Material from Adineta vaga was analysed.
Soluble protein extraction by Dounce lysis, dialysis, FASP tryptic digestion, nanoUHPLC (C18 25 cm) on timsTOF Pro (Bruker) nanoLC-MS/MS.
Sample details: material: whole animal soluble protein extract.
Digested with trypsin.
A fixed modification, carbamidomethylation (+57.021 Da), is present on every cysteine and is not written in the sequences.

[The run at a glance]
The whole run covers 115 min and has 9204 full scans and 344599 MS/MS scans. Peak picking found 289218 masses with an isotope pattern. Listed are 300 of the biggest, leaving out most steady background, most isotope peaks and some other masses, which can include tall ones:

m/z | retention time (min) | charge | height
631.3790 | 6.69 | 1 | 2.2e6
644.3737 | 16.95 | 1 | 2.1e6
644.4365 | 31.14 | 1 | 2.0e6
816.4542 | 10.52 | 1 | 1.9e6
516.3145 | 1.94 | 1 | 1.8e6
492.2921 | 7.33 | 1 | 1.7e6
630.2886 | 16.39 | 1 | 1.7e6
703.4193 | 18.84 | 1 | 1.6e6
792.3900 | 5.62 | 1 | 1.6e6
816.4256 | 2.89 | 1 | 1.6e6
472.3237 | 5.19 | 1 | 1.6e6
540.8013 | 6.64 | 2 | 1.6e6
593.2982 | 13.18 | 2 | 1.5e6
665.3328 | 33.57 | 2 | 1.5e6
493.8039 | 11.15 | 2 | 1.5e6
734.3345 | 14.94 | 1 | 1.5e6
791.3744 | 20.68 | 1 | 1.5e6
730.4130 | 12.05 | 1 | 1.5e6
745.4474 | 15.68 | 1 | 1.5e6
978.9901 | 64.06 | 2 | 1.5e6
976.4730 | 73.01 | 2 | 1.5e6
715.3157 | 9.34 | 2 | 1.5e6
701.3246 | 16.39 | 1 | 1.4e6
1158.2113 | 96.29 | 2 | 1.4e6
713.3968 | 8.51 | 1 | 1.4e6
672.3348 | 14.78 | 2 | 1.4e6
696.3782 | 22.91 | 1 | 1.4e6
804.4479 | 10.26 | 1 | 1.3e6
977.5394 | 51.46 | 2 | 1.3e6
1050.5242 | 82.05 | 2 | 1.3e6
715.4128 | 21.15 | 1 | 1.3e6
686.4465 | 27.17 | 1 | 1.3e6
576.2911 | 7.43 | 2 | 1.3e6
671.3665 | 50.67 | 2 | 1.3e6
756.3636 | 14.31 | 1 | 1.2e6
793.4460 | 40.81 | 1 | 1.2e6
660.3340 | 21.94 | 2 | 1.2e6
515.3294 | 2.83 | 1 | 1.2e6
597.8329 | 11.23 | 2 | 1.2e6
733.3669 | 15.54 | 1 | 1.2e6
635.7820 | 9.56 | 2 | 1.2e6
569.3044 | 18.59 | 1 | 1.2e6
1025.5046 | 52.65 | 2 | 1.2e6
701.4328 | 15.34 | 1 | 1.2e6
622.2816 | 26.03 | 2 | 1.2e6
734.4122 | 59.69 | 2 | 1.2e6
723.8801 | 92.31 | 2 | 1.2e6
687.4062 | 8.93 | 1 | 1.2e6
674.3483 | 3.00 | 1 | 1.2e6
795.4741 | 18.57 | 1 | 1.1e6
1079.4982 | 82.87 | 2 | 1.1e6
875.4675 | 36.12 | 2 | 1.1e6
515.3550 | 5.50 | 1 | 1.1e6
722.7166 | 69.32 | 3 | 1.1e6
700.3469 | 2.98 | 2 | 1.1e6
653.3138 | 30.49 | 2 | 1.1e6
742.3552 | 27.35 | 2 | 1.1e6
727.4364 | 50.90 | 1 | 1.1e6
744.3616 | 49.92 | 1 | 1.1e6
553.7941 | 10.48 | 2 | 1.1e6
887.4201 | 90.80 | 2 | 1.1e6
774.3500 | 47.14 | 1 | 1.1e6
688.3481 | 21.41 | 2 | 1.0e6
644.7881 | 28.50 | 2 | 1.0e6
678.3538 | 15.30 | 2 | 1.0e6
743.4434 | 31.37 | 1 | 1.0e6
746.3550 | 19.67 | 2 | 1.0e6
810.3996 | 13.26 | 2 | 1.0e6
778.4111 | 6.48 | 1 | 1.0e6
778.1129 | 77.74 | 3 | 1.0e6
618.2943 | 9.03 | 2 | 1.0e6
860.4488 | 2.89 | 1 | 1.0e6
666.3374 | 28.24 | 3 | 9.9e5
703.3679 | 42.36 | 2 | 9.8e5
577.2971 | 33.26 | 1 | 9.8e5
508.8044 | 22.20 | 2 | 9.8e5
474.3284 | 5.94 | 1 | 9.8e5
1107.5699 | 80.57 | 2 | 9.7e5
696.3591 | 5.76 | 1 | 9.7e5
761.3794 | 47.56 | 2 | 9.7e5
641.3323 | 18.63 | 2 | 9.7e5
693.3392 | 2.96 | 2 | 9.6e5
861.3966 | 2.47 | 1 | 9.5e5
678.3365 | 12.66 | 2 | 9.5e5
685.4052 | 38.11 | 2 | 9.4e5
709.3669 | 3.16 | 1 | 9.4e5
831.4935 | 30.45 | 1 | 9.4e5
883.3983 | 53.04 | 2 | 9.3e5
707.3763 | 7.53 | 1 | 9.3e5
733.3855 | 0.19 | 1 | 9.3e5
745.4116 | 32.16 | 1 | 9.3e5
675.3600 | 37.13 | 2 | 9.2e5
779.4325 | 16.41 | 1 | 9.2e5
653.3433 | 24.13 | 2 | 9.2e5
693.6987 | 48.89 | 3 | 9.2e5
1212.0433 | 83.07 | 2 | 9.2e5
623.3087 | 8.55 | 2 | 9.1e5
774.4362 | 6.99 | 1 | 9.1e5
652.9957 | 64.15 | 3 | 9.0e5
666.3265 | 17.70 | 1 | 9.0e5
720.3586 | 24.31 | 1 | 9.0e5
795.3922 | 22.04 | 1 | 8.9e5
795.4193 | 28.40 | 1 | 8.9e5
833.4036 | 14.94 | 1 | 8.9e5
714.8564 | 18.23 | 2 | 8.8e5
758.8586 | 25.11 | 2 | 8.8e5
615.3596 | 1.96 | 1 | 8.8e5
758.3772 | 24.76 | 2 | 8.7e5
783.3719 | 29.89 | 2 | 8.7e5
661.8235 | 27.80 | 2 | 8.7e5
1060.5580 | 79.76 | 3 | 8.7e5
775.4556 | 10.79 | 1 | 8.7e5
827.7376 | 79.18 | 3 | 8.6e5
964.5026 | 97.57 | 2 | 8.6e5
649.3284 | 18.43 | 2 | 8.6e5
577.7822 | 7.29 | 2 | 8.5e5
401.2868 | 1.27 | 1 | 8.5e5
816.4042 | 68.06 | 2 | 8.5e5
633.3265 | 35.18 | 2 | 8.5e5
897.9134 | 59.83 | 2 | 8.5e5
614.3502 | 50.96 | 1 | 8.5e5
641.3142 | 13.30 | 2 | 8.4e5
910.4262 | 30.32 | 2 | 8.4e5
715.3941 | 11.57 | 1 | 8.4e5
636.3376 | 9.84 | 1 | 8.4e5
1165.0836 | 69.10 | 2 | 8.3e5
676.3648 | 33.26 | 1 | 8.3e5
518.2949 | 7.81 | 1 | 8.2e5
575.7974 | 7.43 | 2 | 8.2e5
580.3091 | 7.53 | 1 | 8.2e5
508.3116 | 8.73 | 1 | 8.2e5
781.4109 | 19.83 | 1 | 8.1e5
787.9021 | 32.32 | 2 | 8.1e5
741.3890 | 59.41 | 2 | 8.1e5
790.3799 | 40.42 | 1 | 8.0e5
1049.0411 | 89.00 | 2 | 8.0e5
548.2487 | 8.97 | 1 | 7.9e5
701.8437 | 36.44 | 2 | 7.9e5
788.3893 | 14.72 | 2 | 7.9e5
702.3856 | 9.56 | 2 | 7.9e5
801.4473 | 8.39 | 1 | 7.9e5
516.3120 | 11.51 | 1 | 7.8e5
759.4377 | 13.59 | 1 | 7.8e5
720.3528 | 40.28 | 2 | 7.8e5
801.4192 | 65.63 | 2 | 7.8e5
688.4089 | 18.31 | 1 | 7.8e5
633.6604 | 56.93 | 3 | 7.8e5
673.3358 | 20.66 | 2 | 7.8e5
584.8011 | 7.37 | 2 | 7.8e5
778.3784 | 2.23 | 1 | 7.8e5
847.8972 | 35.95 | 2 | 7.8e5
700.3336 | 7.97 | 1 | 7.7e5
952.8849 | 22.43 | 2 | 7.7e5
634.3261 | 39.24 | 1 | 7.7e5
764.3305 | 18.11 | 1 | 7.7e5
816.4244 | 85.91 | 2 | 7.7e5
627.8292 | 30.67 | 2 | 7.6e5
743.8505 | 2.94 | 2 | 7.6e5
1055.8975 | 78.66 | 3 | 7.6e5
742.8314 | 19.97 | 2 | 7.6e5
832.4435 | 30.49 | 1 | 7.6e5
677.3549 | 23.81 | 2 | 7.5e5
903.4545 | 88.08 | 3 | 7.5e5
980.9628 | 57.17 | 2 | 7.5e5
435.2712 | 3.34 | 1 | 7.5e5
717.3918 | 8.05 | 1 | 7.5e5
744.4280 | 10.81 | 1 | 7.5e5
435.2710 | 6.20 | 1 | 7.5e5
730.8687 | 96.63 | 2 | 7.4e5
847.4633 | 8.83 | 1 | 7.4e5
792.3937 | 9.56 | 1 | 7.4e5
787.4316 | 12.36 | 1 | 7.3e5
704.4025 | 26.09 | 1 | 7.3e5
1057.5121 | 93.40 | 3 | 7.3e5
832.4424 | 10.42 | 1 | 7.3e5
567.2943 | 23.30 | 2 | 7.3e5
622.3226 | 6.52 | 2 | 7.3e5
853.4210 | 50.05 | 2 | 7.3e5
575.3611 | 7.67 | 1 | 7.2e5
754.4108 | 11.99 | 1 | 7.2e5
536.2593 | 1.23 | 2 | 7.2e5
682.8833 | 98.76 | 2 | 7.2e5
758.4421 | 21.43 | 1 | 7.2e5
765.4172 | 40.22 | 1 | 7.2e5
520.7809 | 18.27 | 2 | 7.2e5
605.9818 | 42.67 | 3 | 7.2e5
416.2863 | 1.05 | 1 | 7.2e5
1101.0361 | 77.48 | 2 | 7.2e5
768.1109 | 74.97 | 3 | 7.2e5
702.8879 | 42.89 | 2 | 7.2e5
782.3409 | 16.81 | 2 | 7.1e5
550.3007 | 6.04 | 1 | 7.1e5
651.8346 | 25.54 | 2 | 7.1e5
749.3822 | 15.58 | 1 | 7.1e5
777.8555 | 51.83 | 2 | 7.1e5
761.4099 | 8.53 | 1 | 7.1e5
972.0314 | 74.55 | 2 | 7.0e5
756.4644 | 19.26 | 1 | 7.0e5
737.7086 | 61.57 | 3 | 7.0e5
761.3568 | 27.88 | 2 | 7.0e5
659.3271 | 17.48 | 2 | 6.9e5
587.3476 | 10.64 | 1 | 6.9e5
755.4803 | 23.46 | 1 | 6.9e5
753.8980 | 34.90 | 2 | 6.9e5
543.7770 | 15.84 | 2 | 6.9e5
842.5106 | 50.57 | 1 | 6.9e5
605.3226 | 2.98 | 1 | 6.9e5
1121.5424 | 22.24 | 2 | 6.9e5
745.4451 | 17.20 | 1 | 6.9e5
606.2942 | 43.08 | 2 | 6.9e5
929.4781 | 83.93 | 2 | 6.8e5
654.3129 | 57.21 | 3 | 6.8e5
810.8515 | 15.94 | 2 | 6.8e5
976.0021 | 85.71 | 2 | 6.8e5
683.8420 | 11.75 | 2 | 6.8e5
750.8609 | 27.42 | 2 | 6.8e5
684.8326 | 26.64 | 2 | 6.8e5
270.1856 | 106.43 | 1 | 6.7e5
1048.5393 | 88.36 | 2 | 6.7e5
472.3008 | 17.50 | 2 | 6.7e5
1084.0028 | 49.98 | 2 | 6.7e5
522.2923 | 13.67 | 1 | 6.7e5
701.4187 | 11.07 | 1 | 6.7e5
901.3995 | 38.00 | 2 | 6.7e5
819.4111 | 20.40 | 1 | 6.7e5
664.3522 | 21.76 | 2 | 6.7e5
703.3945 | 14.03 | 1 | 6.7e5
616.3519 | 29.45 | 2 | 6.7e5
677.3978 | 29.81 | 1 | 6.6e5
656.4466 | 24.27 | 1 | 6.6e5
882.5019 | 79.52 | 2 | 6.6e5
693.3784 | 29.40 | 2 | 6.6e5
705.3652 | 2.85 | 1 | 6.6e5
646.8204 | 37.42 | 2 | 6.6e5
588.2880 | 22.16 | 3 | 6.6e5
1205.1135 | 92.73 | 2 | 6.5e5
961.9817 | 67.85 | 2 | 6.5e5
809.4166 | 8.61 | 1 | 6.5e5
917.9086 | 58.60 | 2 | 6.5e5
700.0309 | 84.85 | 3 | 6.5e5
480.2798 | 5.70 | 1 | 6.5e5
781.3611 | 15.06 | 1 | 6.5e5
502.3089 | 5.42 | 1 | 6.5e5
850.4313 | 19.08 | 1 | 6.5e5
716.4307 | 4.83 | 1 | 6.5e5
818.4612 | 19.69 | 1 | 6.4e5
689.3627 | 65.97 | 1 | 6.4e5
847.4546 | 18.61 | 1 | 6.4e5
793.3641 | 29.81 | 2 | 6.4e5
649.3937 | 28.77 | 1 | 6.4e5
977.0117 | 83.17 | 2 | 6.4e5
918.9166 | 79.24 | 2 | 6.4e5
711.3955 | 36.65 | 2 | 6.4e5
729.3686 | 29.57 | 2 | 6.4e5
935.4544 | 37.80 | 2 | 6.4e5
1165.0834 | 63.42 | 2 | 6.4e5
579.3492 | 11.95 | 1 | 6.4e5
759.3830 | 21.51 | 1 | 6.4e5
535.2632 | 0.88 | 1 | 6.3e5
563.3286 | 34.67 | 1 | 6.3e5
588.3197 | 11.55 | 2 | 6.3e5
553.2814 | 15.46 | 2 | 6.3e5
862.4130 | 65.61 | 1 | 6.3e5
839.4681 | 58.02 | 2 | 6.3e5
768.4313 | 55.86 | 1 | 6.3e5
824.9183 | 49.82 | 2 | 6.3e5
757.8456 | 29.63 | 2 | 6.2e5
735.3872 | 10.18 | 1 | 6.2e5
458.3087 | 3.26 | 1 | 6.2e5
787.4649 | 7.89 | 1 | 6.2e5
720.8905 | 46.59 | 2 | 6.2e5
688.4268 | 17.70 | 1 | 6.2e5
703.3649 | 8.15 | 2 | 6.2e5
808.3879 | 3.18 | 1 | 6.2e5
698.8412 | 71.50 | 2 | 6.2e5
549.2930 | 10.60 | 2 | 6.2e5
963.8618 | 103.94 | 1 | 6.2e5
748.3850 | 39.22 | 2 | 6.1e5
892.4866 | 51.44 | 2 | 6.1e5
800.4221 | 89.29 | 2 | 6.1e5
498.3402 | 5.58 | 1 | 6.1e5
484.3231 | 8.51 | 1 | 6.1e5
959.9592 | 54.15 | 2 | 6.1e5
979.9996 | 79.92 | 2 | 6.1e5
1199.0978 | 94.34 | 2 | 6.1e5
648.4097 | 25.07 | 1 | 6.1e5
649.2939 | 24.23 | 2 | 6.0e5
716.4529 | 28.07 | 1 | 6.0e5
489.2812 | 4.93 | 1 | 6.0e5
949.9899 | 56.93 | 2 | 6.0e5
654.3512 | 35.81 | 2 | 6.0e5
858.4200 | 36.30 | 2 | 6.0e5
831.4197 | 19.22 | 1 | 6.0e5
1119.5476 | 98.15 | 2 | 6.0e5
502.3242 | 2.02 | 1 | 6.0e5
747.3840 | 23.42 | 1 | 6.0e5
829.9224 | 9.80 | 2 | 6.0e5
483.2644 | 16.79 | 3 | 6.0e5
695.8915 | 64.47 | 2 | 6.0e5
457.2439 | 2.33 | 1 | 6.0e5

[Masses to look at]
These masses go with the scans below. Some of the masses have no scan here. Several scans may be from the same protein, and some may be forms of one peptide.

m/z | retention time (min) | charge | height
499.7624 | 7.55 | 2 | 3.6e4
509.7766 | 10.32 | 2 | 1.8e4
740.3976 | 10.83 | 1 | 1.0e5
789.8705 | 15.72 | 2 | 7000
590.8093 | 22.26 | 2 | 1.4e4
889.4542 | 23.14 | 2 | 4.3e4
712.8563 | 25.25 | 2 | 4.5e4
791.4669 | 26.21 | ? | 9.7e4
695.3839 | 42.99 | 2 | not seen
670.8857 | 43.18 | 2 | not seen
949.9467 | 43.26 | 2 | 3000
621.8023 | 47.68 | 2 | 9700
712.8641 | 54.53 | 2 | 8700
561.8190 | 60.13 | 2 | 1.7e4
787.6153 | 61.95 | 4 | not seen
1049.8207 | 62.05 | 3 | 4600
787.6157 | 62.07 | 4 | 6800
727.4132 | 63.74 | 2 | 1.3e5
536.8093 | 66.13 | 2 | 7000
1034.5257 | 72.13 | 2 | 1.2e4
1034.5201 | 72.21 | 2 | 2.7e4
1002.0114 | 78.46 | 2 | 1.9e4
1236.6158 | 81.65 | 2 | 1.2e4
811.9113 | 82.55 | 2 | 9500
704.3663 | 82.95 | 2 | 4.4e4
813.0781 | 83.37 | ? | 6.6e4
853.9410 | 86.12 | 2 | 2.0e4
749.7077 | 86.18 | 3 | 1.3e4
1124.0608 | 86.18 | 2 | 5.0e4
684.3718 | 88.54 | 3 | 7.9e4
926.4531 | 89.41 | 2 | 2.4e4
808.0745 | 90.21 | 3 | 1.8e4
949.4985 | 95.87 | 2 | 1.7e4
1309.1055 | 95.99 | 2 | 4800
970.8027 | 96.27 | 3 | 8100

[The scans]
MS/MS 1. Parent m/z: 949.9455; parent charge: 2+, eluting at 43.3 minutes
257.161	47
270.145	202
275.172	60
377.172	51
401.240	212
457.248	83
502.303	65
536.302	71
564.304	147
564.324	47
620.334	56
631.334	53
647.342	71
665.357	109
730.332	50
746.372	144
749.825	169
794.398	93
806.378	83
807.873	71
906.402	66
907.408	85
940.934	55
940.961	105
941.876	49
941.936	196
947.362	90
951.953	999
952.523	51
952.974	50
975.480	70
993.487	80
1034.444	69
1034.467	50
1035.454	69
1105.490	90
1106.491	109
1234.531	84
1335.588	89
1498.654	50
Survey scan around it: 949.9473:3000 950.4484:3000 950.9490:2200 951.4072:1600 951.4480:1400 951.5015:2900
Annotated peaks: 275.17: y2 +QK, 502.30: y4 +NI, 631.33: y5 +E, 746.37: y6 +D, 906.40: y7 +C, 1034.47: y8 +Q, 1105.49: y9 +A, 1234.53: y10 +E, 1335.59: y11 +T, 1498.65: y12 +Y, 749.83: y12++, 806.38: y13++ +L, 401.24: b4, 564.30: b5 +Y, 665.36: b6 +T, 794.40: b7 +E, 993.49: b9 +AQ, 257.16: y2-H2O, 270.15: b3-H2O, 647.34: b6-H2O, 975.48: b9-H2O, 940.93: parent-H2O++, 1106.49: y9 13C
Leading candidate: SSLLYTEAQCDENIQK, probability 99%

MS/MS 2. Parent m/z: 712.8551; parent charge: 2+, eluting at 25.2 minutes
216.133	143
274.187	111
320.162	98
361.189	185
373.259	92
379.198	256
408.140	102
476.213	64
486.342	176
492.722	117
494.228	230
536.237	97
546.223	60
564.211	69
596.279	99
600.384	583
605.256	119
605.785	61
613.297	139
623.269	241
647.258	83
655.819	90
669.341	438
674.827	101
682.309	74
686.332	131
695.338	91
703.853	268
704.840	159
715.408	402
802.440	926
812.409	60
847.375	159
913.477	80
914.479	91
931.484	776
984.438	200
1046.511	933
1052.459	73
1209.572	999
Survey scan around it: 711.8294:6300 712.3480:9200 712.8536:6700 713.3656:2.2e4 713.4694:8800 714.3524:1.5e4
Annotated peaks: 274.19: y2 +VR, 373.26: y3 +V, 486.34: y4 +L, 600.38: y5 +N, 715.41: y6 +D, 802.44: y7 +S, 931.48: y8 +E, 1046.51: y9 +D, 1209.57: y10 +Y, 669.34: y11++ +K, 216.13: b2 +SK, 379.20: b3 +Y, 494.23: b4 +D, 623.27: b5 +E, 1052.46: b9, 913.48: y8-H2O, 596.28: y10-H2O++, 361.19: b3-H2O, 476.21: b4-H2O, 605.26: b5-H2O, 703.85: parent-H2O++, 408.14: internal-YDE, 536.24: internal-KYDE, 914.48: y8-H2O 13C
Leading candidate: SKYDESDNLVVR, probability 99%

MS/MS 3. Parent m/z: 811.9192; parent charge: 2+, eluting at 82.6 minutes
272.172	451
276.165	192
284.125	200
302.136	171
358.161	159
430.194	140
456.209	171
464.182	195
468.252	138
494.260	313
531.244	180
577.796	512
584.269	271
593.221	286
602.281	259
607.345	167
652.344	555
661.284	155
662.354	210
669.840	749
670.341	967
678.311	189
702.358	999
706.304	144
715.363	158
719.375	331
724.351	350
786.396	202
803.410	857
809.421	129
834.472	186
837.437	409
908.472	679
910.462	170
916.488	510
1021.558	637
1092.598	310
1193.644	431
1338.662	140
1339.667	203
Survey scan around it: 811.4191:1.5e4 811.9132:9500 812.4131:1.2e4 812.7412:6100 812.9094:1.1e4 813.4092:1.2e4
Annotated peaks: 724.35: y6, 837.44: y7 +L, 908.47: y8 +A, 1021.56: y9 +L, 1092.60: y10 +A, 1193.64: y11 +T, 302.14: b3 +DSV, 430.19: b4 +Q, 531.24: b5 +T, 602.28: b6 +A, 715.36: b7 +L, 786.40: b8 +A, 652.34: y12-H2O++, 284.13: b3-H2O, 584.27: b6-H2O, 803.41: parent-NH3++
Leading candidate: DSVQTALALDDSLFK, probability 99%

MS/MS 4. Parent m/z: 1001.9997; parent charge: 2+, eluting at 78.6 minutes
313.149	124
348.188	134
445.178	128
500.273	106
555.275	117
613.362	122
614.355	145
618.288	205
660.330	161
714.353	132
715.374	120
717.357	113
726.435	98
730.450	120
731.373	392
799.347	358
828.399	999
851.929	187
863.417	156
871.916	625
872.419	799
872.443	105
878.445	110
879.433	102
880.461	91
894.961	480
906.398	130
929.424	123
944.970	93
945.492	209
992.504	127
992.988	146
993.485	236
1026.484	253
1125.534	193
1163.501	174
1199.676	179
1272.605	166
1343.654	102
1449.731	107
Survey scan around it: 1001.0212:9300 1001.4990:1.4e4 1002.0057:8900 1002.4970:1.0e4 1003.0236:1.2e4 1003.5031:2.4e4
Annotated peaks: 555.28: y5, 799.35: y7 +ED, 1026.48: y9 +NL, 1125.53: y10 +V, 1272.61: y11 +F, 1343.65: y12 +A, 828.40: y15++ +PNT, 871.92: y16++ +S, 348.19: b3 +FIS, 660.33: b6 +PNT, 731.37: b7 +A, 878.45: b8 +F, 863.42: y16-NH3++, 714.35: b7-NH3, 992.99: parent-H2O++, 993.49: parent-NH3++, 313.15: internal-PNT, 872.42: y16++ 13C
Leading candidate: FISPNTAFVNLEDYTSGK, probability 90%

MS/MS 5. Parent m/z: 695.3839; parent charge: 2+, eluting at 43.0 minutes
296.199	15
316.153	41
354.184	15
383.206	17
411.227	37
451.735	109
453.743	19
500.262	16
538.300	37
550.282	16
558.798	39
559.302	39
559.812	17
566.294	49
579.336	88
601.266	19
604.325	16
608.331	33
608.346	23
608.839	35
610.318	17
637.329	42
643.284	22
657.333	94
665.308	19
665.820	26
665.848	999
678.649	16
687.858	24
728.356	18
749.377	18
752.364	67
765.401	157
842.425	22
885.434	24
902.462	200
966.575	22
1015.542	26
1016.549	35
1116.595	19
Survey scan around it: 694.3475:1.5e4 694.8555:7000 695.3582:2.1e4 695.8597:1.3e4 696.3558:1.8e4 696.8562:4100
Annotated peaks: none made
Leading candidate: no reliable match

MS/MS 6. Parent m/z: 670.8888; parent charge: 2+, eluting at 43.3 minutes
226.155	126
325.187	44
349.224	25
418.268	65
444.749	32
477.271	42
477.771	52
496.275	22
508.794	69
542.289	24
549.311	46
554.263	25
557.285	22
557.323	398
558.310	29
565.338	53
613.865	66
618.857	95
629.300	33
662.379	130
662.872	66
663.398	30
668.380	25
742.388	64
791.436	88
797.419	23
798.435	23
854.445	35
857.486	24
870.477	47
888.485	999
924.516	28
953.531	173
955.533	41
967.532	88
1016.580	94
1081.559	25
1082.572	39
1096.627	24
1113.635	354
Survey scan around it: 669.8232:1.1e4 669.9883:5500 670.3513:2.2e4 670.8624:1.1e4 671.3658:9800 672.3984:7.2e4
Annotated peaks: 418.27: y4, 549.31: y5 +M, 662.38: y6 +L, 791.44: y7 +E, 888.49: y8 +P, 444.75: y8++, 1016.58: y9 +K, 508.79: y9++, 1113.64: y10 +P, 557.32: y10++, 613.87: y11++ +L, 325.19: b3 +NLP, 1081.56: b10, 870.48: y8-H2O, 1096.63: y10-NH3, 226.16: internal-PK, 565.34: internal-PKPEL, 629.30: internal-PELMTG
Leading candidate: NLPKPELMTGIK, probability 99%

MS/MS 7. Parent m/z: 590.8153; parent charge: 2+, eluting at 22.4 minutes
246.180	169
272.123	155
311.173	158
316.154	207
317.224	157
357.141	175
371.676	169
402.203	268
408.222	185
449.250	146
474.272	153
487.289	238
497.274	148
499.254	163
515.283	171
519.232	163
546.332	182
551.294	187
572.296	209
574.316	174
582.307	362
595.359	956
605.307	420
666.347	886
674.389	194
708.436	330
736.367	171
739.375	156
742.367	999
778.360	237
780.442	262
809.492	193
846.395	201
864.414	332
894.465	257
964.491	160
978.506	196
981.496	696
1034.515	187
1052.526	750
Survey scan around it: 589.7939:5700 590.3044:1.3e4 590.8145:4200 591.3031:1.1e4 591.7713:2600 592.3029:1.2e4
Annotated peaks: 317.22: y3 +LGK, 666.35: y6 +GYE, 894.47: y8 +DL, 981.50: y9 +S, 1052.53: y10 +A, 402.20: b4, 515.28: b5 +L, 572.30: b6 +G, 864.41: b8 +YE, 1034.52: b10 +LG, 497.27: b5-H2O, 846.40: b8-H2O, 487.29: a5, 582.31: parent-NH3++, 316.15: internal-SDL
Leading candidate: KASDLGYELGK, probability 99%

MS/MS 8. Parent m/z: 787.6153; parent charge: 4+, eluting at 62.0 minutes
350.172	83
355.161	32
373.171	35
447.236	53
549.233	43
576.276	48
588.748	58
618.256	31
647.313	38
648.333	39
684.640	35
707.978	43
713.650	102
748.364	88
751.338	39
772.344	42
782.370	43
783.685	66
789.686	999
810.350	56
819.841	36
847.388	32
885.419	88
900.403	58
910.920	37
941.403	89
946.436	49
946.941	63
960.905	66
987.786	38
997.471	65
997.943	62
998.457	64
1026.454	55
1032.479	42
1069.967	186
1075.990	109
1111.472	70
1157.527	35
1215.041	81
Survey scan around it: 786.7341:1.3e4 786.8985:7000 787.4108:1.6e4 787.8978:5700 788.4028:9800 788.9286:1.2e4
Annotated peaks: 782.37: y13++, 910.92: y15++ +QE, 946.44: y16++ +A, 1032.48: y18++ +AT, 1075.99: y19++ +S, 1157.53: y20++ +Y, 1215.04: y21++ +D, 900.40: y24+++ +GNV, 987.79: y26+++ +YV, 350.17: b3 +SVY, 997.47: b9, 946.94: y16++ 13C
Leading candidate: SVYVGNVDYSATAQELENHFHGCGSIHR, probability 90%

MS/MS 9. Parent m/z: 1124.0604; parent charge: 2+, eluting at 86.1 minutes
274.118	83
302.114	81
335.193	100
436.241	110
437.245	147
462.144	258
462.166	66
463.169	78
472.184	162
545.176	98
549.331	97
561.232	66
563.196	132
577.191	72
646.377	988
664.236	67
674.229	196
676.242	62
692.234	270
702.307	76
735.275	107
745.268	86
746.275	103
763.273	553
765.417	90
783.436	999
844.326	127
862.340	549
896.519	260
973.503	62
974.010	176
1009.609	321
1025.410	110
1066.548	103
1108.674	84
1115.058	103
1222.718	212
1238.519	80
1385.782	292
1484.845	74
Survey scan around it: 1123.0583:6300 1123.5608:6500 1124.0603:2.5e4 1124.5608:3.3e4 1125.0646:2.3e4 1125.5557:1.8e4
Annotated peaks: 335.19: y3 +TSK, 436.24: y4 +T, 549.33: y5 +I, 646.38: y6 +P, 783.44: y7 +H, 896.52: y8 +I, 1009.61: y9 +L, 1108.67: y10 +V, 1222.72: y11 +N, 1385.78: y12 +Y, 1484.85: y13 +V, 973.50: y17++, 1066.55: y18++ +W, 302.11: b2 +DW, 462.14: b3 +C, 563.20: b4 +T, 692.23: b5 +E, 763.27: b6 +A, 862.34: b7 +V, 1025.41: b8 +Y, 1238.52: b10 +NV, 545.18: b4-H2O, 674.23: b5-H2O, 745.27: b6-H2O, 844.33: b7-H2O, 274.12: a2, 664.24: a5, 735.28: a6, 1115.06: parent-H2O++, 462.17: internal-CTEA
Leading candidate: DWCTEAVYNVLIHPITTSK, probability 99%

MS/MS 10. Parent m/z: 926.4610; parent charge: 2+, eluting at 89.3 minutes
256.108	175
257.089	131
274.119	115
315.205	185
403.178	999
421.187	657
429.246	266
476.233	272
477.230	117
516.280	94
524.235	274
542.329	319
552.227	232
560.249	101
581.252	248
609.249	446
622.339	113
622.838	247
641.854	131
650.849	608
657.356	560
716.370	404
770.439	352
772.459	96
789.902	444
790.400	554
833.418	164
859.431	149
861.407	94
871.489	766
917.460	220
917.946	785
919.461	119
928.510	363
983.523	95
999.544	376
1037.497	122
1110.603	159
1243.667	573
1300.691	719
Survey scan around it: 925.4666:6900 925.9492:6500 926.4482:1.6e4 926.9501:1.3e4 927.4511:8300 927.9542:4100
Annotated peaks: 315.21: y3 +APK, 429.25: y4 +N, 542.33: y5 +L, 657.36: y6 +D, 770.44: y7 +I, 871.49: y8 +T, 999.54: y9 +Q, 1243.67: y11 +PF, 622.34: y11++, 1300.69: y12 +G, 650.85: y12++, 716.37: y13++ +M, 789.90: y14++ +F, 833.42: y15++ +S, 274.12: b2 +WS, 421.19: b3 +F, 552.23: b4 +M, 609.25: b5 +G, 256.11: b2-H2O, 403.18: b3-H2O, 524.24: a4, 581.25: a5, 917.46: parent-H2O++, 917.95: parent-NH3++, 790.40: y14++ 13C
Leading candidate: WSFMGPFQTIDLNAPK, probability 99%

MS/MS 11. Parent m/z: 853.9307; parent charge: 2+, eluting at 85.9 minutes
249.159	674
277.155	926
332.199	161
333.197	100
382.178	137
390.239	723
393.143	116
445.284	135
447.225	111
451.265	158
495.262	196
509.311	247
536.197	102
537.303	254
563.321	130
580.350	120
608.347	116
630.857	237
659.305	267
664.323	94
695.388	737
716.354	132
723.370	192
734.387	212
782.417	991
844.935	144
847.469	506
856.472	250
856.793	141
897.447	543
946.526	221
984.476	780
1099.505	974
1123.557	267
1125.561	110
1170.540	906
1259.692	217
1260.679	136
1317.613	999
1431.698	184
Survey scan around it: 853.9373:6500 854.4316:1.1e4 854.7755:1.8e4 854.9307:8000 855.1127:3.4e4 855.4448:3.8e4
Annotated peaks: 451.27: y3 +YLR, 695.39: y5 +PF, 782.42: y6 +S, 897.45: y7 +D, 984.48: y8 +S, 1099.51: y9 +D, 1170.54: y10 +A, 1317.61: y11 +F, 659.31: y11++, 277.16: b2 +YL, 390.24: b3 +I, 537.30: b4 +F, 608.35: b5 +A, 723.37: b6 +D, 249.16: a2, 509.31: a4, 580.35: a5, 332.20: internal-IFA, 445.28: internal-LIFA, 447.23: internal-IFAD
Leading candidate: YLIFADSDSPFYLR, probability 99%

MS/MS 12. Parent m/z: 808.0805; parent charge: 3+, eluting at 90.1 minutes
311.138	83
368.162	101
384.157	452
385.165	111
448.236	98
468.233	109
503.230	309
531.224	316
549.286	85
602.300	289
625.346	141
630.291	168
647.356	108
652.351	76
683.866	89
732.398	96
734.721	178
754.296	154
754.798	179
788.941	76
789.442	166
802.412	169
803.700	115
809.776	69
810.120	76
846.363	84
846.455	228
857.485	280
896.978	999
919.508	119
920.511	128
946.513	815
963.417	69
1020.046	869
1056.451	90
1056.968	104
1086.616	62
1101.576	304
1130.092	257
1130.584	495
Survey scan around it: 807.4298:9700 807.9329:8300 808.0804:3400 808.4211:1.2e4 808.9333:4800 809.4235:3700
Annotated peaks: 647.36: y5, 857.49: y7 +PI, 625.35: y10++ +YTK, 732.40: y12++ +VD, 788.94: y13++ +I, 846.46: y14++ +D, 896.98: y15++ +T, 946.51: y16++ +V, 1020.05: y17++ +F, 1101.58: y18++ +Y, 734.72: y18+++, 1130.09: y19++ +G, 384.16: b3 +YGY, 531.22: b4 +F, 630.29: b5 +V, 846.36: b7 +TD, 503.23: a4, 602.30: a5, 802.41: parent-NH3+++, 311.14: internal-YF, 368.16: internal-GYF, 1130.58: y19++ 13C
Leading candidate: YGYFVTDIVDYTKPITVWNK, probability 50%; YGYFVTDLVDYTKPLTVWNK, probability 50%
Mass alone cannot separate the I and L versions.

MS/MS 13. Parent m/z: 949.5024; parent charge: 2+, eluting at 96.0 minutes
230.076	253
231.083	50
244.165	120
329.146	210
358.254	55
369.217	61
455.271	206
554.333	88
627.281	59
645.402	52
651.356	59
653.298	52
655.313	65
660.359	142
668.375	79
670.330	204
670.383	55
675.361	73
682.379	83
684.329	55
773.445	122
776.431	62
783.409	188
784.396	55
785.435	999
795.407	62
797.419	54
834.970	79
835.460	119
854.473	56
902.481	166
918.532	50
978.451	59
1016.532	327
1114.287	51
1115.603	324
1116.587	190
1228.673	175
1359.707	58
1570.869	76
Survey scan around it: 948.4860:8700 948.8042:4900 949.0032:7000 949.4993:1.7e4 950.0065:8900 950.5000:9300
Annotated peaks: 244.17: y2 +PK, 660.36: y6, 773.45: y7 +I, 902.48: y8 +E, 1016.53: y9 +N, 1115.60: y10 +V, 1228.67: y11 +L, 1359.71: y12 +M, 785.44: y14++ +PI, 834.97: y15++ +V, 230.08: b2 +DN, 329.15: b3 +V, 670.33: b6 +PIM, 783.41: b7 +L, 776.43: y14-H2O++, 653.30: b6-NH3, 455.27: internal-PIML
Leading candidate: DNVPIMLVNEIDSTLPK, probability 99%

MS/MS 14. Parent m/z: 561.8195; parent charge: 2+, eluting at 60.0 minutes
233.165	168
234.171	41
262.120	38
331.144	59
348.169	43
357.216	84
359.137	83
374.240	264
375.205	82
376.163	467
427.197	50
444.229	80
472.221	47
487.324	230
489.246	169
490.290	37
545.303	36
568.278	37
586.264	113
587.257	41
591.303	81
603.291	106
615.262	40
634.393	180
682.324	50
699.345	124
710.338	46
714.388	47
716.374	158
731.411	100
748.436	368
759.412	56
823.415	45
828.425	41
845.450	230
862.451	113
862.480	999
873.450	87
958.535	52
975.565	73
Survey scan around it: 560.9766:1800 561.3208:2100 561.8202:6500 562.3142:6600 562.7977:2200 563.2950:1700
Annotated peaks: 374.24: y3 +NLK, 487.32: y4 +I, 634.39: y5 +F, 748.44: y6 +N, 862.48: y7 +N, 975.57: y8 +I, 375.21: b3 +FIN, 489.25: b4 +N, 357.22: y3-NH3, 731.41: y6-NH3, 845.45: y7-NH3, 958.54: y8-NH3, 472.22: b4-NH3, 233.17: a2, 262.12: internal-NF, 376.16: internal-NNF
Leading candidate: FINNFINLK, probability 90%; FINNFINIK, probability 10%
Mass alone cannot separate the I and L versions.

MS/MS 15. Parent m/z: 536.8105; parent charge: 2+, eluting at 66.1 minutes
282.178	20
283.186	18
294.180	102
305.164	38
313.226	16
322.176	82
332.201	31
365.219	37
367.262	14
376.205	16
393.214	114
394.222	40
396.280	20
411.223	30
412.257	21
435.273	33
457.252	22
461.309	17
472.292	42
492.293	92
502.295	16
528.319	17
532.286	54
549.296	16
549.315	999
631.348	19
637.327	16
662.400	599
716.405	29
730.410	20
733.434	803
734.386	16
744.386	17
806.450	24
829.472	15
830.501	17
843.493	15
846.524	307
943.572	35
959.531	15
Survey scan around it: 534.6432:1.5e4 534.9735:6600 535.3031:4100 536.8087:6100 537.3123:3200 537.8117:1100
Annotated peaks: 435.27: y3 +IFR, 492.29: y4 +G, 549.32: y5 +G, 662.40: y6 +L, 733.43: y7 +A, 846.52: y8 +I, 943.57: y9 +P, 472.29: y9++, 411.22: b4, 305.16: y2-NH3, 532.29: y5-NH3, 716.41: y7-NH3, 322.18: b3-H2O, 393.21: b4-H2O
Leading candidate: EPIALGGIFR, probability 99%

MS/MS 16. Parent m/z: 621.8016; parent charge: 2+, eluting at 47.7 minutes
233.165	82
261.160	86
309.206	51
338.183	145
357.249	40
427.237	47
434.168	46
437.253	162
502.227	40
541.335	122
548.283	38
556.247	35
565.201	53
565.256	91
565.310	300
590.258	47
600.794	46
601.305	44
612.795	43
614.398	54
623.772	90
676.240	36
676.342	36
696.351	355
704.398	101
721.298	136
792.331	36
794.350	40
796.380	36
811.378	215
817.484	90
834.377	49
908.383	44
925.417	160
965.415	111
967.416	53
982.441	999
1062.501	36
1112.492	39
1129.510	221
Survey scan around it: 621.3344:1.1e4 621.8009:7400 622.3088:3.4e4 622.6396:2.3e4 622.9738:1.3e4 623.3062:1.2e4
Annotated peaks: 338.18: y2 +YR, 437.25: y3 +V, 565.31: y4 +Q, 696.35: y5 +M, 811.38: y6 +D, 925.42: y7 +N, 982.44: y8 +G, 1129.51: y9 +F, 565.26: y9++, 261.16: b2 +LF, 548.28: y4-NH3, 794.35: y6-NH3, 965.42: y8-NH3, 1112.49: y9-NH3, 233.17: a2, 612.80: parent-H2O++, 434.17: internal-FGND
Leading candidate: LFGNDMQVYR, probability 99%

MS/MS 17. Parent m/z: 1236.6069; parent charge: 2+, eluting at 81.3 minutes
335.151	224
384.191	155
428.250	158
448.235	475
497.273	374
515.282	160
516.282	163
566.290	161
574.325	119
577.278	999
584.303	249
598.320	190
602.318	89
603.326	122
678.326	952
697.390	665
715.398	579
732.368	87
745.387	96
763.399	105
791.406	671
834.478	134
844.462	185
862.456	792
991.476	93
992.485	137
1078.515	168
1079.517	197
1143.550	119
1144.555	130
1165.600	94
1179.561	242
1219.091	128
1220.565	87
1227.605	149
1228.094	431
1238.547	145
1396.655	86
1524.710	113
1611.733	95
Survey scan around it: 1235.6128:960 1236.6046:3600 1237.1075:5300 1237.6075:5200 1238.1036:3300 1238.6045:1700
Annotated peaks: 335.15: y2 +CR, 448.24: y3 +I, 577.28: y4 +E, 678.33: y5 +T, 791.41: y6 +L, 991.48: y8 +EA, 1078.52: y9 +S, 1179.56: y10 +T, 1079.52: y19++, 1143.55: y21++ +GA, 428.25: b5, 515.28: b6 +S, 602.32: b7 +S, 715.40: b8 +I, 862.46: b9 +F, 497.27: b6-H2O, 584.30: b7-H2O, 697.39: b8-H2O, 844.46: b9-H2O, 1227.61: parent-H2O++, 1228.09: parent-NH3++
Leading candidate: VSGALSSIFSQSETSEALTEICR, probability 99%

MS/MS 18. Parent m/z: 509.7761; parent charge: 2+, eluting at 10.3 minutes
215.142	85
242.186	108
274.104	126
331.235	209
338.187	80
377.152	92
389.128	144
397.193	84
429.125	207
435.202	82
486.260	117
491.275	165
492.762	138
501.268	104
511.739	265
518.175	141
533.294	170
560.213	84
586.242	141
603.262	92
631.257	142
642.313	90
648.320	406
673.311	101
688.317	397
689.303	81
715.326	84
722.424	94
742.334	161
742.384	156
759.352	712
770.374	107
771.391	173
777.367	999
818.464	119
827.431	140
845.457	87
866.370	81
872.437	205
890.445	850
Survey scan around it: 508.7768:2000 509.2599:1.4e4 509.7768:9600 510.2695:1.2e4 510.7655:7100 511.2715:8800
Annotated peaks: 331.24: y3 +ALK, 533.29: y5 +SD, 648.32: y6 +D, 777.37: y7 +E, 890.45: y8 +L, 242.19: b2 +KL, 486.26: b4 +ED, 688.32: b6 +SD, 759.35: b7 +A, 872.44: b8 +L, 742.33: b7-NH3, 501.27: parent-NH3++, 274.10: internal-SDA, 389.13: internal-DSDA
Leading candidate: KLEDSDALK, probability 99%

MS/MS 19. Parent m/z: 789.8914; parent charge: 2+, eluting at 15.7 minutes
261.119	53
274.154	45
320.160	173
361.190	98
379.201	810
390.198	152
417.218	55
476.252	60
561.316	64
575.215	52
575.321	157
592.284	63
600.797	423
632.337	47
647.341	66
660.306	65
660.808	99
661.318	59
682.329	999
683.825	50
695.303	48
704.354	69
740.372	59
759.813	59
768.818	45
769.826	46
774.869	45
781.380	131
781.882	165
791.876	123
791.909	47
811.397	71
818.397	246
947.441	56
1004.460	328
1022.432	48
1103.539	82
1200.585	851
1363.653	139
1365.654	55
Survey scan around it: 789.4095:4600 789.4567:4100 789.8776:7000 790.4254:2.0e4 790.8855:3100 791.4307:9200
Annotated peaks: 390.20: y3 +NEK, 647.34: y6 +SGI, 704.35: y7 +G, 818.40: y8 +N, 947.44: y9 +E, 1004.46: y10 +G, 1103.54: y11 +V, 1200.59: y12 +P, 600.80: y12++, 1363.65: y13 +Y, 682.33: y13++, 379.20: b3 +SKY, 476.25: b4 +P, 575.32: b5 +V, 632.34: b6 +G, 592.28: y12-NH3++, 361.19: b3-H2O, 781.38: parent-NH3++, 781.88: parent-NH3++ 13C
Leading candidate: SKYPVGENGSGINEK, probability 99%

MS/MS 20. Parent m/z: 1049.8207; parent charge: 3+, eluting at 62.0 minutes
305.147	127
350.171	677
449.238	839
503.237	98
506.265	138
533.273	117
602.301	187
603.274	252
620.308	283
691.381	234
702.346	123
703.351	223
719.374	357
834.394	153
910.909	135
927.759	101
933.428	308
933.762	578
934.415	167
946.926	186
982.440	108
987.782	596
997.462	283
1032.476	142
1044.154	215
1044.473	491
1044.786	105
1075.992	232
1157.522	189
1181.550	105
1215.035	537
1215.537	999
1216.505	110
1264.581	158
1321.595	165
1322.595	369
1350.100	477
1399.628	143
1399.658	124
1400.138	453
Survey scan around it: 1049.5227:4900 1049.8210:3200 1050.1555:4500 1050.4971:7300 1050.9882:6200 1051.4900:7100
Same neutral mass as scan 8, at another charge and at about the same time. Shared peaks include scan 8's b3, b9, y15++, y18++, y19++, y20++, y21++ and y26+++.
Annotated peaks: 1321.60: y11, 910.91: y15++, 1032.48: y18++ +ATA, 1075.99: y19++ +S, 1157.52: y20++ +Y, 1215.04: y21++ +D, 1264.58: y22++ +V, 1350.10: y24++ +GN, 1399.63: y25++ +V, 933.43: y25+++, 987.78: y26+++ +Y, 350.17: b3 +SVY, 449.24: b4 +V, 506.27: b5 +G, 620.31: b6 +N, 719.37: b7 +V, 834.39: b8 +D, 997.46: b9 +Y, 1181.55: b21++, 603.27: b6-NH3, 702.35: b7-NH3, 691.38: a7, 933.76: y25+++ 13C, 1215.54: y21++ 13C, 1400.14: y25++ 13C
Leading candidate: SVYVGNVDYSATAQELENHFHGCGSIHR, probability 90%

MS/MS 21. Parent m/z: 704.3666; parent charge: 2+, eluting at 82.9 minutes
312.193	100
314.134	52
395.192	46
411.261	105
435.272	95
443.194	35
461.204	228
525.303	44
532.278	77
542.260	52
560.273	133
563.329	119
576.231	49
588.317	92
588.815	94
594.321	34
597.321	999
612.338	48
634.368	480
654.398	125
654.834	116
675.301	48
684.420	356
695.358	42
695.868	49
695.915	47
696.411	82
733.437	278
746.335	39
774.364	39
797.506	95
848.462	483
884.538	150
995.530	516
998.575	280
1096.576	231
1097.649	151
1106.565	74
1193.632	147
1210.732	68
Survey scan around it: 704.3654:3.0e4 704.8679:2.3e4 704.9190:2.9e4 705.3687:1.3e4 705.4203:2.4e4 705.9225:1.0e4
Annotated peaks: 435.27: y3 +FIR, 563.33: y4 +Q, 634.37: y5 +A, 733.44: y6 +V, 848.46: y7 +D, 995.53: y8 +F, 1096.58: y9 +T, 1193.63: y10 +P, 597.32: y10++, 654.83: y11++ +D, 560.27: b5, 675.30: b6 +D, 774.36: b7 +V, 588.32: y10-H2O++, 395.19: b4-H2O, 542.26: b5-H2O, 532.28: a5, 695.36: parent-H2O++, 314.13: internal-DPT, 461.20: internal-DPTF, 588.82: y10-H2O++ 13C
Leading candidate: VDPTFDVAQFIR, probability 50%; VDPTFDVAQFLR, probability 50%
Mass alone cannot separate the I and L versions.

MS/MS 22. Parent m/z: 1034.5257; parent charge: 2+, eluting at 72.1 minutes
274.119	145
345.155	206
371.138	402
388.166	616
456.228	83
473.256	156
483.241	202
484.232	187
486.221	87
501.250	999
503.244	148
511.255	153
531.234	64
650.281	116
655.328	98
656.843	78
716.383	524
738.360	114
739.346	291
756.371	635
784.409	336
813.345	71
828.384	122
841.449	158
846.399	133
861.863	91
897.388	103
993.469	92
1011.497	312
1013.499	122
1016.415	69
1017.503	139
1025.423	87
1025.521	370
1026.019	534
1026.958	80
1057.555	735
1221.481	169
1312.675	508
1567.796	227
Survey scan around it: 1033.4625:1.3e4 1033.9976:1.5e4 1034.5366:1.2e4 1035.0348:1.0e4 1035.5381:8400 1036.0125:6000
Annotated peaks: 716.38: y6, 1057.56: y9 +PPF, 1312.68: y12 +PGT, 656.84: y12++, 1567.80: y15 +PGT, 784.41: y15++, 388.17: b3 +QMQ, 501.25: b4 +L, 655.33: b6 +PG, 756.37: b7 +T, 1011.50: b10 +PGT, 371.14: b3-NH3, 483.24: b4-H2O, 484.23: b4-NH3, 738.36: b7-H2O, 739.35: b7-NH3, 993.47: b10-H2O, 473.26: a4, 1025.52: parent-H2O++, 1026.02: parent-NH3++, 511.26: internal-PGTPGT
Leading candidate: QMQLPGTPGTPPFPTIEEK, probability 90%

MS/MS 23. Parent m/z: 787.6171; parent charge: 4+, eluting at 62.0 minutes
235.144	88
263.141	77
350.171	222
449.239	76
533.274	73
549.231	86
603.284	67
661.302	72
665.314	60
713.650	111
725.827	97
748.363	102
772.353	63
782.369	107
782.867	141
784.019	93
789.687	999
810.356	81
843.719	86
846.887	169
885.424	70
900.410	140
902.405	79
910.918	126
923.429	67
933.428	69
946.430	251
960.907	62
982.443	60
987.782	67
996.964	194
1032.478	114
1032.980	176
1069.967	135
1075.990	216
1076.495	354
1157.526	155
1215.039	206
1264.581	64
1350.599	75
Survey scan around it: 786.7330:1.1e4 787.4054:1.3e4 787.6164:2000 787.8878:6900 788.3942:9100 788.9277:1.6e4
The same neutral mass as scan 20, at another charge and at about the same time. The peaks in common include scan 20's y15++, y18++, y19++, y20++, y21++, y22++, y25+++ and y26+++.
Annotated peaks: 923.43: y8, 661.30: y11++ +NHF, 725.83: y12++ +E, 782.37: y13++ +L, 846.89: y14++ +E, 910.92: y15++ +Q, 946.43: y16++ +A, 996.96: y17++ +T, 1032.48: y18++ +A, 1075.99: y19++ +S, 1157.53: y20++ +Y, 1215.04: y21++ +D, 810.36: y21+++, 1264.58: y22++ +V, 900.41: y24+++ +GN, 933.43: y25+++ +V, 987.78: y26+++ +Y, 350.17: b3 +SVY, 449.24: b4 +V, 902.41: y15-NH3++, 603.28: b6-NH3, 235.14: internal-VY-CO, 263.14: internal-VY, 782.87: y13++ 13C, 1032.98: y18++ 13C, 1076.50: y19++ 13C
Leading candidate: SVYVGNVDYSATAQELENHFHGCGSIHR, probability 99%

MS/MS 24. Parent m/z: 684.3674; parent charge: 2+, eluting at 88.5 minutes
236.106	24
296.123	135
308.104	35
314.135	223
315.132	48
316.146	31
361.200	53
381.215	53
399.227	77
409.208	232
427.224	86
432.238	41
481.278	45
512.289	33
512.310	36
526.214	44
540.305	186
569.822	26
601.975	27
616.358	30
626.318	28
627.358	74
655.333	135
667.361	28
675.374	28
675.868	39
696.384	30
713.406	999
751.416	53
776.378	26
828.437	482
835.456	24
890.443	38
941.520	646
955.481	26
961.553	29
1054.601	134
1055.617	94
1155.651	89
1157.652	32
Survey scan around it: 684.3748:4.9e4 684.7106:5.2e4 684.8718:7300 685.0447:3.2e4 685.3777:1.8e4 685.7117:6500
Annotated peaks: 361.20: y2 +WR, 432.24: y3 +A, 616.36: y5 +LA, 713.41: y6 +P, 828.44: y7 +D, 941.52: y8 +L, 1054.60: y9 +I, 1155.65: y10 +T, 314.14: b3 +DPT, 427.22: b4 +I, 540.31: b5 +L, 655.33: b6 +D, 696.38: y6-NH3, 569.82: y10-NH3++, 296.12: b3-H2O, 409.21: b4-H2O, 399.23: a4, 512.31: a5, 675.37: parent-H2O++, 675.87: parent-NH3++
Leading candidate: DPTILDPLAAWR, probability 99%

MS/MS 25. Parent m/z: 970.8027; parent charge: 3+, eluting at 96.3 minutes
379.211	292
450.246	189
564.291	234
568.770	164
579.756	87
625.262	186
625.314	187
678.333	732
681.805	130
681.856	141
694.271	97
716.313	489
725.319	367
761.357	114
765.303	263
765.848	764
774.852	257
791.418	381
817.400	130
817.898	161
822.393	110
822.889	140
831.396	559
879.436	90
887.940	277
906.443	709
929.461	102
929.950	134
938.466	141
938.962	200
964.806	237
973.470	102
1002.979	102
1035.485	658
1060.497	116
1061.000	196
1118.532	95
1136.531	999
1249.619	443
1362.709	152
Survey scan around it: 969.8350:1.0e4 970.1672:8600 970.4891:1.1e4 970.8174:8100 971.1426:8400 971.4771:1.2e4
Annotated peaks: 379.21: y3 +GFR, 450.25: y4 +A, 564.29: y5 +N, 678.33: y6 +N, 791.42: y7 +I, 906.44: y8 +D, 1035.49: y9 +E, 1136.53: y10 +T, 568.77: y10++, 1249.62: y11 +L, 625.31: y11++, 1362.71: y12 +L, 681.86: y12++, 694.27: b5, 765.30: b6 +A, 625.26: b10++, 681.81: b11++ +L, 725.32: b12++ +S, 774.85: b13++ +V, 831.40: b14++ +L, 887.94: b15++ +L, 938.47: b16++ +T, 1002.98: b17++ +E, 1060.50: b18++ +D, 1118.53: y10-H2O, 716.31: b12-H2O++, 765.85: b13-H2O++, 822.39: b14-H2O++, 822.89: b14-NH3++, 929.46: b16-H2O++, 929.95: b16-NH3++, 964.81: parent-H2O+++, 938.96: b16++ 13C, 1061.00: b18++ 13C
Leading candidate: FYDMHAPLNCLSVLLTEDINNAGFR, probability 99%

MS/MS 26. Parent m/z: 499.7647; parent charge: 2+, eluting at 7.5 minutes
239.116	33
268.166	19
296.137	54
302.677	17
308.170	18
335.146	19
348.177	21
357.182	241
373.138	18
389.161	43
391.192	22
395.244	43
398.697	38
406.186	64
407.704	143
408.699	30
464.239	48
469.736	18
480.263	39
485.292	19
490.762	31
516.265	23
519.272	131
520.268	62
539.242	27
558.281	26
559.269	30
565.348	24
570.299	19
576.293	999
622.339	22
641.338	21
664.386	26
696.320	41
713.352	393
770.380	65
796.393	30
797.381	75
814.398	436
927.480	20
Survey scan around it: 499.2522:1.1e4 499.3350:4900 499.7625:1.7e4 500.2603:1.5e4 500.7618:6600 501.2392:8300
Annotated peaks: 335.15: y2 +CR, 406.19: y3 +A, 519.27: y4 +L, 576.29: y5 +G, 713.35: y6 +H, 357.18: y6++, 814.40: y7 +T, 407.70: y7++, 927.48: y8 +I, 464.24: y8++, 480.26: b5, 664.39: b7 +LA, 389.16: y3-NH3, 559.27: y5-NH3, 696.32: y6-NH3, 796.39: y7-H2O, 797.38: y7-NH3, 398.70: y7-H2O++, 268.17: b3-H2O, 490.76: parent-H2O++, 239.12: internal-TH, 296.14: internal-THG, 308.17: internal-HGL
Leading candidate: AITHGLACR, probability 99%

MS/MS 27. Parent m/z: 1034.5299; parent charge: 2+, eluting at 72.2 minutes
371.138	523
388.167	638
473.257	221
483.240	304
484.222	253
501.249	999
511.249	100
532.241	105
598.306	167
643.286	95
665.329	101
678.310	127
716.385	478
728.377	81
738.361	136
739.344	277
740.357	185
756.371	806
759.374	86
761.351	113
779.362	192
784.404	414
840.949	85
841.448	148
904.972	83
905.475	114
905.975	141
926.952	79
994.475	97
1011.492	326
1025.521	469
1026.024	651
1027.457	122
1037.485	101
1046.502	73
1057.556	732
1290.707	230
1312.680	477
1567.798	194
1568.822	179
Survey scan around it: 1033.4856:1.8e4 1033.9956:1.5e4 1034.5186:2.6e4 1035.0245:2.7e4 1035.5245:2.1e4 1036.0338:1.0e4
Same precursor as scan 22 and at about the same time. The peaks in common include that scan's b4, b7, b10, y6, y9, y12, y15 and y15++.
Annotated peaks: 716.39: y6, 1057.56: y9 +PPF, 1312.68: y12 +PGT, 1567.80: y15 +PGT, 784.40: y15++, 840.95: y16++ +L, 904.97: y17++ +Q, 388.17: b3 +QMQ, 501.25: b4 +L, 598.31: b5 +P, 756.37: b7 +GT, 1011.49: b10 +PGT, 371.14: b3-NH3, 483.24: b4-H2O, 484.22: b4-NH3, 738.36: b7-H2O, 739.34: b7-NH3, 994.48: b10-NH3, 473.26: a4, 728.38: a7, 1025.52: parent-H2O++, 511.25: internal-PGTPGT, 841.45: y16++ 13C, 905.48: y17++ 13C, 905.98: y17++ 13C2, 1026.02: parent-H2O++ 13C
Leading candidate: QMQLPGTPGTPPFPTIEEK, probability 90%

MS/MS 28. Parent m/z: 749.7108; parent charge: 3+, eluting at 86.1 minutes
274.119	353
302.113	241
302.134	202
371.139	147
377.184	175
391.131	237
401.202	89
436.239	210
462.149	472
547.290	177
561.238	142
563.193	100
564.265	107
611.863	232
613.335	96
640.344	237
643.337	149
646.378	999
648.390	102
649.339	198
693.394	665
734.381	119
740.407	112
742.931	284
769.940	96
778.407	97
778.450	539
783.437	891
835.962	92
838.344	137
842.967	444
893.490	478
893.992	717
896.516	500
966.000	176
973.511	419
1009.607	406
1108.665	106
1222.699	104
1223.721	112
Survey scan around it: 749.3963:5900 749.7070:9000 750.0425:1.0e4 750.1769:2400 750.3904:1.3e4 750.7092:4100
The same neutral mass as scan 9, at another charge and at about the same time. Recurring here: scan 9's y4, y6, y7, y8, y9, y10, y11 and y17++.
Annotated peaks: 436.24: y4, 646.38: y6 +PI, 783.44: y7 +H, 896.52: y8 +I, 1009.61: y9 +L, 1108.67: y10 +V, 1222.70: y11 +N, 611.86: y11++, 693.39: y12++ +Y, 742.93: y13++ +V, 778.45: y14++ +A, 842.97: y15++ +E, 893.49: y16++ +T, 973.51: y17++ +C, 649.34: y17+++, 302.11: b2 +DW, 462.15: b3 +C, 563.19: b4 +T, 769.94: y14-NH3++, 274.12: a2, 302.13: internal-TEA, 377.18: internal-VYN, 391.13: internal-CTE, 401.20: internal-TEAV, 893.99: y16++ 13C
Leading candidate: DWCTEAVYNVLIHPITTSK, probability 99%

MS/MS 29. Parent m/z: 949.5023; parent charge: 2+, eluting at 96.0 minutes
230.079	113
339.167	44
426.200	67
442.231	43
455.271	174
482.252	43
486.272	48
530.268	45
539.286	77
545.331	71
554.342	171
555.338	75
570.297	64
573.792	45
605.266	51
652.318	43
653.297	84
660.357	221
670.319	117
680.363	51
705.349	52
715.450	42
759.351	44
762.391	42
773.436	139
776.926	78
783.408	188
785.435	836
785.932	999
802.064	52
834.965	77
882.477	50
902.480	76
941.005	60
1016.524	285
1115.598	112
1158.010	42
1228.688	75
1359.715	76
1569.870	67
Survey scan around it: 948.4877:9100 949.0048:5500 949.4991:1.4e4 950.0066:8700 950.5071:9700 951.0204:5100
The same precursor as scan 13 and at about the same time. Shared peaks include scan 13's y7, y8, y9, y10, y11, y12, y14++ and y15++.
Annotated peaks: 545.33: y5, 660.36: y6 +D, 773.44: y7 +I, 902.48: y8 +E, 1016.52: y9 +N, 1115.60: y10 +V, 1228.69: y11 +L, 1359.72: y12 +M, 680.36: y12++, 1569.87: y14 +PI, 785.44: y14++, 834.97: y15++ +V, 230.08: b2 +DN, 426.20: b4 +VP, 539.29: b5 +I, 670.32: b6 +M, 783.41: b7 +L, 882.48: b8 +V, 776.93: y14-NH3++, 652.32: b6-H2O, 653.30: b6-NH3, 941.01: parent-NH3++, 455.27: internal-PIML, 554.34: internal-PIMLV, 785.93: y14++ 13C
Leading candidate: DNVPIMLVNEIDSTLPK, probability 99%

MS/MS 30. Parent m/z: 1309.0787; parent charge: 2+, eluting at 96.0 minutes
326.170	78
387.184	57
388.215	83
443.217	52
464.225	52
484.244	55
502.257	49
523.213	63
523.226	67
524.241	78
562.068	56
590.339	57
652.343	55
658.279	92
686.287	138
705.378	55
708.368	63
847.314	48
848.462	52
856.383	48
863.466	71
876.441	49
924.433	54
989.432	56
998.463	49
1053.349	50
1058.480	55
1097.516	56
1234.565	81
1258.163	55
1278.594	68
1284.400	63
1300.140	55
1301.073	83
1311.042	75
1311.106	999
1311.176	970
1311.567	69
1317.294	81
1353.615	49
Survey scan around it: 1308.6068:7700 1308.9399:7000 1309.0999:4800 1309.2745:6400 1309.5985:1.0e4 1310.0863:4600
Annotated peaks: 388.22: y4, 502.26: y5 +N, 998.46: y9, 1097.52: y10 +V, 523.21: b4, 686.29: b5 +Y, 1058.48: b8 +CVL, 484.24: y5-H2O
Leading candidate: PFDYYCVLDFEAVCHQANPGSK, probability 85%

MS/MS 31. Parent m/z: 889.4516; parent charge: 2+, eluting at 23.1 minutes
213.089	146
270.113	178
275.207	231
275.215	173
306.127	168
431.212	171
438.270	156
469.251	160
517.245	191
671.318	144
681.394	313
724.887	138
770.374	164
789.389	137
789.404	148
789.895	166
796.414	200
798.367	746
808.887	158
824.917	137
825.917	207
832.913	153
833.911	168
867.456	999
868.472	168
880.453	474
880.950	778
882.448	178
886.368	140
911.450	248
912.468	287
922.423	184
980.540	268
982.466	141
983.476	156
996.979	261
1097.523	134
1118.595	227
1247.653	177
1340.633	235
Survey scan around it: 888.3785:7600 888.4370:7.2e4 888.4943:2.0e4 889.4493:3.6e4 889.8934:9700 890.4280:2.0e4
Annotated peaks: 275.21: y2 +KK, 438.27: y3 +Y, 681.39: y6 +TAA, 431.21: b4
Leading candidate: ISETTEQFTGTAAYKK as its M+3 isotope, probability 55%

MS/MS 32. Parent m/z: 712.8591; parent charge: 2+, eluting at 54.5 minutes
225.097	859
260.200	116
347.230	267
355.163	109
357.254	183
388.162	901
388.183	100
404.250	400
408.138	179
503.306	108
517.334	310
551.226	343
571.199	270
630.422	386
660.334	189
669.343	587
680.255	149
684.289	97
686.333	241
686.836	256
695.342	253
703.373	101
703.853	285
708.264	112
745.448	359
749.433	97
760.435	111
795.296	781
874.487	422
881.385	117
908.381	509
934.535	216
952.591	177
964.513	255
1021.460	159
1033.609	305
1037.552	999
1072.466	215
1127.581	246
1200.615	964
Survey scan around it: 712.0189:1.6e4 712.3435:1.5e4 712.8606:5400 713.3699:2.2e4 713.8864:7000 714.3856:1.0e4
Annotated peaks: 260.20: y2 +LK, 347.23: y3 +S, 404.25: y4 +G, 517.33: y5 +I, 630.42: y6 +L, 745.45: y7 +D, 874.49: y8 +E, 1037.55: y9 +Y, 1200.62: y10 +Y, 669.34: y11++ +H, 225.10: b2 +SH, 388.16: b3 +Y, 551.23: b4 +Y, 795.30: b6 +ED, 908.38: b7 +L, 1021.46: b8 +I, 660.33: y11-H2O++, 703.85: parent-H2O++, 408.14: internal-YED
Leading candidate: SHYYEDLIGSLK, probability 99%

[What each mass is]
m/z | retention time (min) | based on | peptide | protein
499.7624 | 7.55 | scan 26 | AITHGLACR | DUF1907 domain-containing protein (A0A814YIL3)
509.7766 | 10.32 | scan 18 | KLEDSDALK | Mitochondrial import inner membrane translocase subunit TIM44 (A0A813ZC94)
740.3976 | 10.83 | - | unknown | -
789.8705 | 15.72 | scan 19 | SKYPVGENGSGINEK | DUF1907 domain-containing protein (A0A814YIL3)
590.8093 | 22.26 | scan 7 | KASDLGYELGK | Mitochondrial import inner membrane translocase subunit TIM44 (A0A813ZC94)
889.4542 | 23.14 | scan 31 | ISETTEQFTGTAAYKK as its M+3 isotope (uncertain) | a variant or close relative of Mitochondrial import inner membrane translocase subunit TIM44 (A0A813ZC94), if the peptide is right
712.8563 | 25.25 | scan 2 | SKYDESDNLVVR | Mitochondrial import inner membrane translocase subunit TIM44 (A0A813ZC94)
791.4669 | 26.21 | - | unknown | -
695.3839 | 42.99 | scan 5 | unknown | -
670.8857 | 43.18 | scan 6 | NLPKPELMTGIK | Small ribosomal subunit protein bS6m (A0A815ERD6)
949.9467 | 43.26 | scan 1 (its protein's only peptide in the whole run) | SSLLYTEAQCDENIQK | AAA+ ATPase domain-containing protein (A0A815C533) (rests on one peptide)
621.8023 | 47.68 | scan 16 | LFGNDMQVYR | a variant or close relative of Small ribosomal subunit protein bS6m (A0A815ERD6)
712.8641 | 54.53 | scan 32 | SHYYEDLIGSLK | Uncharacterized protein (A0A813ULE0)
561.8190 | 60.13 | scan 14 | FINNFINLK | Exonuclease domain-containing protein (A0A815B300)
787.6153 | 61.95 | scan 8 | SVYVGNVDYSATAQELENHFHGCGSIHR | RRM domain-containing protein (A0A815CHK5)
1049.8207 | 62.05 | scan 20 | SVYVGNVDYSATAQELENHFHGCGSIHR | RRM domain-containing protein (A0A815CHK5)
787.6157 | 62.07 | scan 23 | SVYVGNVDYSATAQELENHFHGCGSIHR | RRM domain-containing protein (A0A815CHK5)
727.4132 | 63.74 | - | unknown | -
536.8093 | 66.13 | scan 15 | EPIALGGIFR | a variant or close relative of DUF1907 domain-containing protein (A0A814YIL3)
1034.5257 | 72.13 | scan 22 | QMQLPGTPGTPPFPTIEEK | RRM domain-containing protein (A0A815CHK5)
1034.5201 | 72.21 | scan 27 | QMQLPGTPGTPPFPTIEEK | RRM domain-containing protein (A0A815CHK5)
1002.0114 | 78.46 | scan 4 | FISPNTAFVNLEDYTSGK | Uncharacterized protein (A0A813ULE0)
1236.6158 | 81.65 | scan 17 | VSGALSSIFSQSETSEALTEICR | a variant or close relative of Mitochondrial import inner membrane translocase subunit TIM44 (A0A813ZC94)
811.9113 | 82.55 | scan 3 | DSVQTALALDDSLFK | RRM domain-containing protein (A0A815CHK5)
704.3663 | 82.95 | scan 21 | VDPTFDVAQFIR (I or L uncertain) | Mitochondrial import inner membrane translocase subunit TIM44 (A0A813ZC94)
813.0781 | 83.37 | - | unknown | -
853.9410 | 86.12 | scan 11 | YLIFADSDSPFYLR | Uncharacterized protein (A0A813ULE0)
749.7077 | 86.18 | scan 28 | DWCTEAVYNVLIHPITTSK | Mitochondrial import inner membrane translocase subunit TIM44 (A0A813ZC94)
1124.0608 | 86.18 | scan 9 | DWCTEAVYNVLIHPITTSK | Mitochondrial import inner membrane translocase subunit TIM44 (A0A813ZC94)
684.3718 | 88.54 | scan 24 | DPTILDPLAAWR | Mitochondrial import inner membrane translocase subunit TIM44 (A0A813ZC94)
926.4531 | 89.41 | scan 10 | WSFMGPFQTIDLNAPK | DUF1907 domain-containing protein (A0A814YIL3)
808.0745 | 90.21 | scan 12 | YGYFVTDIVDYTKPITVWNK (I or L uncertain) | Small ribosomal subunit protein bS6m (A0A815ERD6)
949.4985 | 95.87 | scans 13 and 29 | DNVPIMLVNEIDSTLPK | Uncharacterized protein (A0A813ULE0)
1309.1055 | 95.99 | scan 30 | PFDYYCVLDFEAVCHQANPGSK | Exonuclease domain-containing protein (A0A815B300)
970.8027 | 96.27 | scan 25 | FYDMHAPLNCLSVLLTEDINNAGFR | DUF1907 domain-containing protein (A0A814YIL3)

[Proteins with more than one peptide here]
- Scans 2, 7, 9, 17, 18, 21, 24 and 28: 7 peptides of Mitochondrial import inner membrane translocase subunit TIM44 (EDS130_LOCUS9600, A0A813ZC94, Adineta ricciae) or of its close relatives. Scan 31 may belong here too.
- Scans 3, 8, 20, 22, 23 and 27: 3 peptides of RRM domain-containing protein (BJG266_LOCUS23262, A0A815CHK5, Adineta steineri). These scans cover residues 71-89, 96-123 and 147-161 of its 232 residues.
- Scans 4, 11, 13, 29 and 32: 4 peptides of Uncharacterized protein (EDS130_LOCUS6329, A0A813ULE0, Adineta ricciae). These scans cover residues 113-126, 310-344 and 394-405 of its 685 residues.
- Scans 6, 12 and 16: 3 peptides of Small ribosomal subunit protein bS6m (EDS130_LOCUS31273, A0A815ERD6, Adineta ricciae) or of its close relatives.
- Scans 10, 15, 19, 25 and 26: 5 peptides of DUF1907 domain-containing protein (EDS130_LOCUS26864, A0A814YIL3, Adineta ricciae) or of its close relatives.
- Scans 14 and 30: 2 peptides of Exonuclease domain-containing protein (EDS130_LOCUS28749, A0A815B300, Adineta ricciae). These scans cover residues 11-32 and 152-160 of its 225 residues.